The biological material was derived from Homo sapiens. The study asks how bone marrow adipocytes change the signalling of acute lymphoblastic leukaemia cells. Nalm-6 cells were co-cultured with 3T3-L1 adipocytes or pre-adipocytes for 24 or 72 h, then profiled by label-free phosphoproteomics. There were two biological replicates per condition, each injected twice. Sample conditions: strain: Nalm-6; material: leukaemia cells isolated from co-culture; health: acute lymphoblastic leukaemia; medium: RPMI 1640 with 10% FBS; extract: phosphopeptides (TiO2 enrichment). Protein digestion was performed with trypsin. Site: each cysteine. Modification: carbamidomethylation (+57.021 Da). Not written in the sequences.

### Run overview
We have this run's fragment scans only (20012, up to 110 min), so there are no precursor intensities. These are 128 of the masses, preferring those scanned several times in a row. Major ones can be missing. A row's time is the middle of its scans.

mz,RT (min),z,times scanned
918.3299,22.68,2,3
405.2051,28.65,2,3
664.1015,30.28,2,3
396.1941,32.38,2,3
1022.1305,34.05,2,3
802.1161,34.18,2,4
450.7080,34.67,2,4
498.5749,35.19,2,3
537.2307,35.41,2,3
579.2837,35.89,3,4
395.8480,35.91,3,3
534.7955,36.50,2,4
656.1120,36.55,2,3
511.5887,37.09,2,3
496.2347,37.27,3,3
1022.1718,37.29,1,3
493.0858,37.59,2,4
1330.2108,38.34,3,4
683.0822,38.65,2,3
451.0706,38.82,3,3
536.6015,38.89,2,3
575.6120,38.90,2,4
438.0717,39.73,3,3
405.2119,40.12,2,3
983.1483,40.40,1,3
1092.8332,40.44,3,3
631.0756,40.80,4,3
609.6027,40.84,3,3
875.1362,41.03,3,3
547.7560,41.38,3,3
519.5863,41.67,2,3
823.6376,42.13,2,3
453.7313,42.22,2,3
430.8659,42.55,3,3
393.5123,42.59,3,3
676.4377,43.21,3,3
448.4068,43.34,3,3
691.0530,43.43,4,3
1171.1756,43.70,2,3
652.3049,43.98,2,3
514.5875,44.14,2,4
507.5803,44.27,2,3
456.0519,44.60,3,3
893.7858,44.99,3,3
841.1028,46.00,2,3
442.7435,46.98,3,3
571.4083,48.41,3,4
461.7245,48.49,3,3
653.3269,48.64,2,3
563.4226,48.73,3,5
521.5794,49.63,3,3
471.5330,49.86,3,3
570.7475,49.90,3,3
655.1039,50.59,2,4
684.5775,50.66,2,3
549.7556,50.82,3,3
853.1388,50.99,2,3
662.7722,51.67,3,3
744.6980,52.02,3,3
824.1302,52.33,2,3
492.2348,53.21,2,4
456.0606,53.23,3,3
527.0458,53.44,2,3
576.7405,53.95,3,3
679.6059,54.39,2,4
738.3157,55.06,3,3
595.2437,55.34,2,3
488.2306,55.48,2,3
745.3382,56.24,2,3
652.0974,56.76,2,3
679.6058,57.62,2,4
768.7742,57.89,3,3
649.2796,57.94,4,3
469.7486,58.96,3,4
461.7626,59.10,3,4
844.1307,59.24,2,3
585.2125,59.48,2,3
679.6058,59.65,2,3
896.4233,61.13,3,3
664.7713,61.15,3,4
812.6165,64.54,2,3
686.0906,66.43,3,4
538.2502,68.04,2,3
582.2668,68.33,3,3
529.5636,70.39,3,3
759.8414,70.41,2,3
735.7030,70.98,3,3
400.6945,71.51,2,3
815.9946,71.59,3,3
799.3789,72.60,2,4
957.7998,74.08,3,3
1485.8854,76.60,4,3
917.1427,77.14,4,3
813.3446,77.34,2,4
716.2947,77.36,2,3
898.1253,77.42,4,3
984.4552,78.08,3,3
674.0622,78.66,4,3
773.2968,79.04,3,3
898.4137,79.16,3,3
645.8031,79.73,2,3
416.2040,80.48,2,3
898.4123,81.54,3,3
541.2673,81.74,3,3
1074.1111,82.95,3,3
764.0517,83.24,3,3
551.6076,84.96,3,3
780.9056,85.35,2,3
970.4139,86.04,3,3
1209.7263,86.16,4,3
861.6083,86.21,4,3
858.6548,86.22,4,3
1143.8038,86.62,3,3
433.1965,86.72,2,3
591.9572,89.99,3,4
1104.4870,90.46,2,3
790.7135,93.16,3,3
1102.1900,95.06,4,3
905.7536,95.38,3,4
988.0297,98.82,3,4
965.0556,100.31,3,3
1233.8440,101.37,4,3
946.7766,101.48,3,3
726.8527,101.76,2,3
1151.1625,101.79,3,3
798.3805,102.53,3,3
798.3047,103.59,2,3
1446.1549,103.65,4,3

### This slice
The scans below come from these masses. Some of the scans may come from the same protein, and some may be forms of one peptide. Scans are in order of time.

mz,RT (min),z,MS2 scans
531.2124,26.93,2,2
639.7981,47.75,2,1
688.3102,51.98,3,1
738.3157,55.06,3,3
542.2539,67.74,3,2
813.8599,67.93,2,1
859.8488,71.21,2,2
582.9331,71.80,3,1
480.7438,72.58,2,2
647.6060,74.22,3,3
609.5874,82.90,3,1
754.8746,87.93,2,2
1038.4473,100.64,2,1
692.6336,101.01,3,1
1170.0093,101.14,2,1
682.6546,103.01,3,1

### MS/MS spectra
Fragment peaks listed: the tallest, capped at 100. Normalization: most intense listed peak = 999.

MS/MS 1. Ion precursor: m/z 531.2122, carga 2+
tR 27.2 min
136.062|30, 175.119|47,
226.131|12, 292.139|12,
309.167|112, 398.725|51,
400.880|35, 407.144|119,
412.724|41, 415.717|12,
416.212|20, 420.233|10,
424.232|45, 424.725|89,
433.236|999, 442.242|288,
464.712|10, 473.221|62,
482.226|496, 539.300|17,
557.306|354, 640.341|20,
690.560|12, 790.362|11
Call: S[Phospho]RT[Phospho]PPTSR (95%)
Assignments:
- y1+, 175.119
- y5+, 557.306
- y4-H2O+, 442.242
- y5-H2O+, 539.300
- y6-H3PO4+, 640.341
- y7-H3PO4++, 398.725
- b2-H3PO4+, 226.131
- b3-H3PO4+, 407.144
- precursor-H3PO4++, 482.226

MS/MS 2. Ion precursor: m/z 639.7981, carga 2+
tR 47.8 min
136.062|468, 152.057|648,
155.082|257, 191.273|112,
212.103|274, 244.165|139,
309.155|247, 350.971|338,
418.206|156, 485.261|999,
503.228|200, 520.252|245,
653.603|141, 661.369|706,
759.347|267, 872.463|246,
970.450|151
Call: PGGPPNPPGPS[Phospho]PK (90%)
Assignments:
- y2+, 244.165
- y7+, 759.347
- b2+, 155.082
- b3+, 212.103
- b4+, 309.155
- b6+, 520.252
- y7-H3PO4+, 661.369
- y9-H3PO4+, 872.463
- y10-H3PO4++, 485.261
- b6-NH3+, 503.228

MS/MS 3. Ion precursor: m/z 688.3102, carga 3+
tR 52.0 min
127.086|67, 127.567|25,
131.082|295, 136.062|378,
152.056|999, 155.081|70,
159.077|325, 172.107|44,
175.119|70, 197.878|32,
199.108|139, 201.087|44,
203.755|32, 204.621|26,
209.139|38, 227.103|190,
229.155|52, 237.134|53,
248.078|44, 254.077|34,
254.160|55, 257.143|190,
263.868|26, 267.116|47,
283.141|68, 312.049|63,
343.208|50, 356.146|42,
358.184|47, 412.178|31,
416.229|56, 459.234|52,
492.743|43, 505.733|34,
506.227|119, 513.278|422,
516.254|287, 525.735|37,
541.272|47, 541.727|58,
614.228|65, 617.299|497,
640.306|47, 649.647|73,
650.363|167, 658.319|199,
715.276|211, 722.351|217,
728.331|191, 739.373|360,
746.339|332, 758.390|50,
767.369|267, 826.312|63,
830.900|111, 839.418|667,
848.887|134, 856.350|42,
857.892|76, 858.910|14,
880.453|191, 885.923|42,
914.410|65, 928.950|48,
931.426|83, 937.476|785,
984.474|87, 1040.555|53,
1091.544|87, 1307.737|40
Call: SAEPRPELGPGQETGTNS[Phospho]R (90%) or SAEPRPELGPGQETGT[Phospho]NSR (5%)
The fragments leave the site open.
Assignments, taking the likeliest candidate:
- y1+, 175.119
- y5+, 614.228
- y6+, 715.276
- b2+, 159.077
- b5+, 541.272
- b7+, 767.369
- b8+, 880.453
- b9+, 937.476
- b11+, 1091.544
- y3-H3PO4+, 358.184
- y4-H3PO4+, 459.234
- y5-H3PO4+, 516.254
- y6-H3PO4+, 617.299
- y7-H3PO4+, 746.339
- y7-H2O+, 826.312
- y9-H3PO4+, 931.426
- y16-H3PO4++, 839.418
- a2+, 131.082
- a5+, 513.278
- a7+, 739.373
- int. GP-CO, 127.086
- int. GP, 155.081
- int. EP-CO, 199.108
- int. AE, 201.087
- int. EP, 227.103
- int. PR, 254.160
- int. PGQ, 283.141
- int. PRPELG, 650.363

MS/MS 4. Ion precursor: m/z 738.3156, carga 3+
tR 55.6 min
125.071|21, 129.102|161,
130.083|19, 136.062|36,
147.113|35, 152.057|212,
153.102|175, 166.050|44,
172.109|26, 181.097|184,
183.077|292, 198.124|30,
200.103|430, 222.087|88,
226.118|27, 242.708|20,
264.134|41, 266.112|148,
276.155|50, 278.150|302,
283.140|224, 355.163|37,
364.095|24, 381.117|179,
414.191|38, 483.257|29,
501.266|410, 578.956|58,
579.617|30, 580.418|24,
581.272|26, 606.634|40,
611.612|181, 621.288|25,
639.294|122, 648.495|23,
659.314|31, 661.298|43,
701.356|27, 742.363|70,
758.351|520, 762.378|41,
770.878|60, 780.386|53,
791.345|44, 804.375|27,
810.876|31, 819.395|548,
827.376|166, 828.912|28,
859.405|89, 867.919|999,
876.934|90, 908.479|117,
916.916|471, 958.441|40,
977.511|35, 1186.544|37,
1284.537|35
Call: AQT[Phospho]PPGPSLSGSKS[Phospho]PCPQEK (95%)
Assignments:
- y1+, 147.113
- y2+, 276.155
- y4+, 501.266
- y5+, 661.298
- y6+, 758.351
- y11+, 1284.537
- y14++, 791.345
- y17++, 916.916
- y17+++, 611.612
- b2+, 200.103
- b3+, 381.117
- y1-H2O+, 129.102
- y4-H2O+, 483.257
- y7-H3PO4+, 827.376
- y7-H3PO4++, 414.191
- y11-H3PO4+, 1186.544
- y14-H3PO4++, 742.363
- y15-H3PO4++, 770.878
- y16-H3PO4++, 819.395
- y17-H3PO4++, 867.919
- y18-H3PO4++, 958.441
- b2-NH3+, 183.077
- b3-H3PO4+, 283.140
- a2+, 172.109
- int. PQ-CO, 198.124
- int. PQ, 226.118
- int. PQE, 355.163

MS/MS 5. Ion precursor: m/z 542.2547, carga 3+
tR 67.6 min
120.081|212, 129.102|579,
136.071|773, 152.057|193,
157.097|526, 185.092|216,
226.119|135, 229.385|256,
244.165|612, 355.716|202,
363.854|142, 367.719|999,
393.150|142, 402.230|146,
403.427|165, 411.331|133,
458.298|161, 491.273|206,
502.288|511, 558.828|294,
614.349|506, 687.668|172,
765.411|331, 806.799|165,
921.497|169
Call: SPQLSLS[Phospho]PRPAS[Phospho]PK (40%) or SPQLS[Phospho]LSPRPAS[Phospho]PK (15%)
The fragments leave the site open.
Assignments, taking the likeliest candidate:
- y2+, 244.165
- b2+, 185.092
- y1-H2O+, 129.102
- y3-H2O+, 393.150
- y7-H3PO4++, 367.719
- a2+, 157.097

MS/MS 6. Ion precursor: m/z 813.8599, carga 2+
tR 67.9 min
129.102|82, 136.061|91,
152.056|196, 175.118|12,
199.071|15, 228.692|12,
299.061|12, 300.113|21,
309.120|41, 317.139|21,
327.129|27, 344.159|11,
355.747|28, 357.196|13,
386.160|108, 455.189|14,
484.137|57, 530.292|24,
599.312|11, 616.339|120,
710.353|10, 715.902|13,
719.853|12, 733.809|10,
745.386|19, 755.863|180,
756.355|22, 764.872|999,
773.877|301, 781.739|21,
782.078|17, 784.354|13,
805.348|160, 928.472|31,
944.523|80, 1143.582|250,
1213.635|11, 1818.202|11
Call: CRS[Phospho]PGMLEPLGSSR (90%)
Assignments:
- y1+, 175.118
- y6+, 616.339
- y7+, 745.386
- y11+, 1143.582
- b2+, 317.139
- b3+, 484.137
- y6-NH3+, 599.312
- b2-NH3+, 300.113
- b3-H3PO4+, 386.160
- b7-H3PO4+, 784.354
- precursor-H3PO4++, 764.872
- precursor-NH3++, 805.348

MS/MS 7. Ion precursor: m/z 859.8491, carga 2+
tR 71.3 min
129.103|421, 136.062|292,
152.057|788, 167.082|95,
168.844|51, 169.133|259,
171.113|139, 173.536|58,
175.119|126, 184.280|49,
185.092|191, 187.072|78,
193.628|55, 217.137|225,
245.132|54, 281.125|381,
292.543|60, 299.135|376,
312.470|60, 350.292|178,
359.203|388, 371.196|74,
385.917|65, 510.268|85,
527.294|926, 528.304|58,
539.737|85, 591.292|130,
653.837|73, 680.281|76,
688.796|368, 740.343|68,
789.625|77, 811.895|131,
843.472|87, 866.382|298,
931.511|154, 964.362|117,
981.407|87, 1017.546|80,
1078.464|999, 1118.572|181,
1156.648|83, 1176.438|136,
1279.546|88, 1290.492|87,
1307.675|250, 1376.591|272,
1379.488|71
Call: LMPSNPDSGMYS[Phospho]PSR (95%) or LMPSNPDS[Phospho]GMYSPSR (5%)
The fragments leave the site open.
Assignments, taking the likeliest candidate:
- y1+, 175.119
- y3+, 359.203
- y8+, 964.362
- y10+, 1176.438
- y11+, 1290.492
- b2+, 245.132
- y5-H3PO4+, 591.292
- y8-H3PO4+, 866.382
- y9-H3PO4+, 981.407
- y10-H3PO4+, 1078.464
- y10-H3PO4++, 539.737
- y12-H3PO4+, 1279.546
- y13-H3PO4+, 1376.591
- y13-H3PO4++, 688.796
- a2+, 217.137
- int. PSN-H2O, 281.125
- int. PSN, 299.135

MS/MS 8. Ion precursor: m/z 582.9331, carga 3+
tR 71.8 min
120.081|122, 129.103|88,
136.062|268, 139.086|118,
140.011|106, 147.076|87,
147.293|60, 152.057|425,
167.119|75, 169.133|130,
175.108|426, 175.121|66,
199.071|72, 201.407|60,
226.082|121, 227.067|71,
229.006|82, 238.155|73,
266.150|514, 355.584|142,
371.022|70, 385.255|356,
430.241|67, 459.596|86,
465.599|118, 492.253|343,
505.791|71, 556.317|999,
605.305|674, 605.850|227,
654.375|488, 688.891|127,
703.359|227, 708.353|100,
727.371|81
Call: SSS[Phospho]PVTELASRS[Phospho]PIR (50%) or S[Phospho]SSPVTELASRS[Phospho]PIR (20%) or SS[Phospho]SPVTELASRS[Phospho]PIR (15%) or SSS[Phospho]PVTELAS[Phospho]RSPIR (5%)
The fragments leave the site open.
Assignments, taking the likeliest candidate:
- y1+, 175.121
- y3+, 385.255
- y5+, 708.353
- y10++, 605.305
- y12++, 703.359
- y9-H3PO4++, 505.791
- y10-H3PO4++, 556.317
- y11-H3PO4++, 605.850
- y12-H3PO4++, 654.375
- a2+, 147.076

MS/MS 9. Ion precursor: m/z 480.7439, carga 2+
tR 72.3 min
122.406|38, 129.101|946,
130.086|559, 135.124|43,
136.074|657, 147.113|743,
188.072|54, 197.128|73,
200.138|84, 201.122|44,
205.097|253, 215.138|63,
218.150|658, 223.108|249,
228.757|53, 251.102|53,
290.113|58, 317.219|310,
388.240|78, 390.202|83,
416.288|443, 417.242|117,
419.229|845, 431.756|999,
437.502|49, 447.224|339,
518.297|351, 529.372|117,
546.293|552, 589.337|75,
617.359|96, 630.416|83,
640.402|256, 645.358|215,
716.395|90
Call: S[Phospho]YTLVVAK (95%) or SYT[Phospho]LVVAK (5%)
The fragments leave the site open.
Assignments, taking the likeliest candidate:
- y1+, 147.113
- y2+, 218.150
- y3+, 317.219
- y4+, 416.288
- y5+, 529.372
- y6+, 630.416
- y1-H2O+, 129.101
- y1-NH3+, 130.086
- y2-H2O+, 200.138
- y2-NH3+, 201.122
- y7-H2O++, 388.240
- b4-H3PO4+, 447.224
- b5-H3PO4+, 546.293
- b6-H3PO4+, 645.358
- b7-H3PO4+, 716.395
- precursor-H3PO4++, 431.756
- int. TL-H2O, 197.128
- int. TL, 215.138
- imm. Y, 136.074

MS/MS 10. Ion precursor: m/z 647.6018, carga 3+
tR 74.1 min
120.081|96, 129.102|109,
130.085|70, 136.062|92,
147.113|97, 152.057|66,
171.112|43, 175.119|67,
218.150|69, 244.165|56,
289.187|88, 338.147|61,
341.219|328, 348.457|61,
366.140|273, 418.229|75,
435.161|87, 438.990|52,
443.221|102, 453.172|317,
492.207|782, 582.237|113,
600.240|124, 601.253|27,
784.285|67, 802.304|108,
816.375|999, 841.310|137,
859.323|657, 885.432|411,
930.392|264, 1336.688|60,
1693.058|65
Call: [Acetyl]-ADHSFSDGVPS[Phospho]DSVEAAK (50%) or [Acetyl]-ADHSFSDGVPSDS[Phospho]VEAAK (45%)
The fragments leave the site open.
Assignments, taking the likeliest candidate:
- y1+, 147.113
- y2+, 218.150
- y3+, 289.187
- y4+, 418.229
- y9++, 492.207
- b3+, 366.140
- b4+, 453.172
- b5+, 600.240
- b7+, 802.304
- b8+, 859.323
- y1-H2O+, 129.102
- y1-NH3+, 130.085
- y9-H3PO4+, 885.432
- y9-H3PO4++, 443.221
- b4-H2O+, 435.161
- b7-H2O+, 784.285
- b8-H2O+, 841.310
- a3+, 338.147
- imm. F, 120.081

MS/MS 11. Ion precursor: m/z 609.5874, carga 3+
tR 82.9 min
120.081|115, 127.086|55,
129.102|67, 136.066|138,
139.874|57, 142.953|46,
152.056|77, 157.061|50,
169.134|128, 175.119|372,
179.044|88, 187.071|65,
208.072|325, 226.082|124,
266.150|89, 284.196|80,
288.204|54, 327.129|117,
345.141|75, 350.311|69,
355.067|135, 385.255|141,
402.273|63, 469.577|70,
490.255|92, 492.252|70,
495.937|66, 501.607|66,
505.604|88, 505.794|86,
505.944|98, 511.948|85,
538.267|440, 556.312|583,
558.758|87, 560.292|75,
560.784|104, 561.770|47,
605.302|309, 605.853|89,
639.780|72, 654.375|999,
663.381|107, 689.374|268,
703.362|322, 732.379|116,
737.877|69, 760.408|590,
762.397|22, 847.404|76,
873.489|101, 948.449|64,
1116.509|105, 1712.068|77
Call: S[Phospho]SS[Phospho]PVTELASRS[Phospho]PIR (40%) or SS[Phospho]S[Phospho]PVTELASRS[Phospho]PIR (40%) or SS[Phospho]S[Phospho]PVTELAS[Phospho]RSPIR (10%) or S[Phospho]SS[Phospho]PVTELAS[Phospho]RSPIR (10%)
The fragments leave the site open.
Assignments, taking the likeliest candidate:
- y1+, 175.119
- y2+, 288.204
- y3+, 385.255
- y8++, 490.255
- y10++, 605.302
- y12++, 703.362
- y9-H3PO4++, 505.794
- y10-H3PO4++, 556.312
- y11-H3PO4++, 605.853
- y12-H3PO4++, 654.375
- y13-H3PO4++, 737.877
- b2-H3PO4+, 157.061

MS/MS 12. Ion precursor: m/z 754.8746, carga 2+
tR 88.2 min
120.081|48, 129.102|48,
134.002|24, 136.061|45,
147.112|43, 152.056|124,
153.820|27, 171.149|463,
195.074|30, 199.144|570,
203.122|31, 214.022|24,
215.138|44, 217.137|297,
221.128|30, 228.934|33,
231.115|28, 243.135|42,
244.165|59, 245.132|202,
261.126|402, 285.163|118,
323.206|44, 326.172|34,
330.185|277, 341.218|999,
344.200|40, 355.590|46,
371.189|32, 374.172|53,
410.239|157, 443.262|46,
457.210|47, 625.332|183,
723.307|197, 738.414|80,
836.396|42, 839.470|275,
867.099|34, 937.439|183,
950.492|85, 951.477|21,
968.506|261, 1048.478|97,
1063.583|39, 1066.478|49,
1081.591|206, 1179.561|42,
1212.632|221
Call: VVMLETLSQS[Phospho]PPK (98%)
Assignments:
- y1+, 147.112
- y2+, 244.165
- y3+, 341.218
- y6+, 723.307
- y7+, 836.396
- y8+, 937.439
- y9+, 1066.478
- y10+, 1179.561
- b2+, 199.144
- b3+, 330.185
- b4+, 443.262
- y1-H2O+, 129.102
- y3-H2O+, 323.206
- y4-H3PO4+, 410.239
- y6-H3PO4+, 625.332
- y7-H3PO4+, 738.414
- y8-H3PO4+, 839.470
- y9-H3PO4+, 968.506
- y9-H2O+, 1048.478
- y10-H3PO4+, 1081.591
- y11-H3PO4+, 1212.632
- a2+, 171.149
- int. VM-CO, 203.122
- int. TL, 215.138
- int. ML-CO, 217.137
- int. VM, 231.115
- int. LE, 243.135
- int. ML, 245.132
- int. VML, 344.200
- int. MLE, 374.172

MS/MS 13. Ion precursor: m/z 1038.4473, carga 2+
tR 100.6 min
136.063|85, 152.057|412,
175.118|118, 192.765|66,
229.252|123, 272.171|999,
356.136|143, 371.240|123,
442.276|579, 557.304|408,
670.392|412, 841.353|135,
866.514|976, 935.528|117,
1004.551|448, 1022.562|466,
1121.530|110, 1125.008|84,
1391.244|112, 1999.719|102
Call: AGMSSNQS[Phospho]ISS[Phospho]PVLDAVPR (45%) or AGMS[Phospho]SNQSISS[Phospho]PVLDAVPR (25%) or AGMSS[Phospho]NQSISS[Phospho]PVLDAVPR (25%)
The fragments leave the site open.
Assignments, taking the likeliest candidate:
- y1+, 175.118
- y2+, 272.171
- y3+, 371.240
- y4+, 442.276
- y5+, 557.304
- y6+, 670.392
- y8+, 866.514
- y9-H3PO4+, 935.528
- y10-H3PO4+, 1022.562

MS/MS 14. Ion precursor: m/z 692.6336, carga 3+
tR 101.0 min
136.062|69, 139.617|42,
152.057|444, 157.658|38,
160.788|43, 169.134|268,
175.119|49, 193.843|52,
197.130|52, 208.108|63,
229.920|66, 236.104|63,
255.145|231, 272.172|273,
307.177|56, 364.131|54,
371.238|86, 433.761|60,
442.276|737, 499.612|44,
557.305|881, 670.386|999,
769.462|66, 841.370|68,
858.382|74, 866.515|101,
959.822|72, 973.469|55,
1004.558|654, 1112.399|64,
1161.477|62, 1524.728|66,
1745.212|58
Call: AGMSSNQS[Phospho]ISS[Phospho]PVLDAVPR (20%) or AGMSSNQSIS[Phospho]S[Phospho]PVLDAVPR (20%) or AGMS[Phospho]SNQSISS[Phospho]PVLDAVPR (15%) or AGMSS[Phospho]NQSISS[Phospho]PVLDAVPR (15%)
The fragments leave the site open.
Assignments, taking the likeliest candidate:
- y1+, 175.119
- y2+, 272.172
- y3+, 371.238
- y4+, 442.276
- y5+, 557.305
- y6+, 670.386
- y7+, 769.462
- y8+, 866.515
- y8++, 433.761
- y2-NH3+, 255.145
- b9-H3PO4+, 858.382
- b11-H3PO4+, 1112.399
- int. PV-CO, 169.134
- int. PV, 197.130
- int. S[Phospho]PV, 364.131

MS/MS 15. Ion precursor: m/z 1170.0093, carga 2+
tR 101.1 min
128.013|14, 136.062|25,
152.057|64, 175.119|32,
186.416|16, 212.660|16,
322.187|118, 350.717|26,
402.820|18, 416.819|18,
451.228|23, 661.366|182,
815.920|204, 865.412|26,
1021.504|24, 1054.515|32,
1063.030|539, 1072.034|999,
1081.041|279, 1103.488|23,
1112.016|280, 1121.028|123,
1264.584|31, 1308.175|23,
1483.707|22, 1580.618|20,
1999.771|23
Call: ELSNS[Phospho]PLRENSFGS[Phospho]PLEFR (65%) or ELS[Phospho]NSPLRENSFGS[Phospho]PLEFR (15%) or ELSNS[Phospho]PLRENS[Phospho]FGSPLEFR (5%)
The fragments leave the site open.
Assignments, taking the likeliest candidate:
- y1+, 175.119
- y2+, 322.187
- y3+, 451.228
- y5+, 661.366
- y9-H3PO4+, 1021.504
- y11-H3PO4+, 1264.584
- y14-H3PO4++, 815.920
- precursor-H3PO4++, 1121.028

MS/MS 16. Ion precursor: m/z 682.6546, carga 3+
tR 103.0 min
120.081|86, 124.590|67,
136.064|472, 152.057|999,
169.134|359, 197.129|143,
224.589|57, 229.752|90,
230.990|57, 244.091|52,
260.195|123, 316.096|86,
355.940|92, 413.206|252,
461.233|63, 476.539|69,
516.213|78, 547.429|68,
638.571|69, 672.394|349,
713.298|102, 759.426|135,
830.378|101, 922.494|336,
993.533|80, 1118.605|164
Call: S[Phospho]LSMDSQVPVYSPSIDLK (60%) or SLS[Phospho]MDSQVPVYSPSIDLK (25%) or SLSMDS[Phospho]QVPVYSPSIDLK (5%)
The fragments leave the site open.
Assignments, taking the likeliest candidate:
- y2+, 260.195
- y6+, 672.394
- y7+, 759.426
- y8+, 922.494
- y10+, 1118.605
- b5-H3PO4+, 516.213
- b8-H3PO4+, 830.378
- int. PSID, 413.206

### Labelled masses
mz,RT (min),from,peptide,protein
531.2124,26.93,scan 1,S[Phospho]RT[Phospho]PPTSR,SRRM2
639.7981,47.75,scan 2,PGGPPNPPGPS[Phospho]PK,WIZ
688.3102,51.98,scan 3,SAEPRPELGPGQETGTNS[Phospho]R (site uncertain),MTCL1
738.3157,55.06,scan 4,AQT[Phospho]PPGPSLSGSKS[Phospho]PCPQEK,SRRM2
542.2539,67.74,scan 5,SPQLSLS[Phospho]PRPAS[Phospho]PK (only a guess),"WIZ, if the peptide is right"
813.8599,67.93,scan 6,CRS[Phospho]PGMLEPLGSSR,SRRM2
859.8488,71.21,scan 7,LMPSNPDSGMYS[Phospho]PSR (site uncertain),ARID1A
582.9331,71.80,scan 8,SSS[Phospho]PVTELASRS[Phospho]PIR (site uncertain),SRRM2
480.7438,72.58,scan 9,S[Phospho]YTLVVAK (site uncertain),EPB41L2
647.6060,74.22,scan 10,[Acetyl]-ADHSFSDGVPS[Phospho]DSVEAAK (site uncertain),NAP1L4
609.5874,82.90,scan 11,S[Phospho]SS[Phospho]PVTELASRS[Phospho]PIR (site uncertain),SRRM2
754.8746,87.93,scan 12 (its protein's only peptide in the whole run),VVMLETLSQS[Phospho]PPK,PCBP2 (rests on one peptide)
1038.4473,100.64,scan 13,AGMSSNQS[Phospho]ISS[Phospho]PVLDAVPR (site uncertain),SRRM2
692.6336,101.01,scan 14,AGMSSNQS[Phospho]ISS[Phospho]PVLDAVPR (only a guess),"SRRM2, if the peptide is right"
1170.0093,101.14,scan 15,ELSNS[Phospho]PLRENSFGS[Phospho]PLEFR (site uncertain),SRRM2
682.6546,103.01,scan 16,S[Phospho]LSMDSQVPVYSPSIDLK (site uncertain),ZBTB21

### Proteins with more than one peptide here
- Scans 1, 4, 6, 8, 11, 13 and 15: 6 peptides of Serine/arginine repetitive matrix protein 2 (SRRM2, Q9UQ35). These scans cover residues 1001-1020, 1101-1115, 1316-1334, 1394-1412, 1842-1849 and 2130-2143 of its 2752 residues. Scan 14 may belong here too.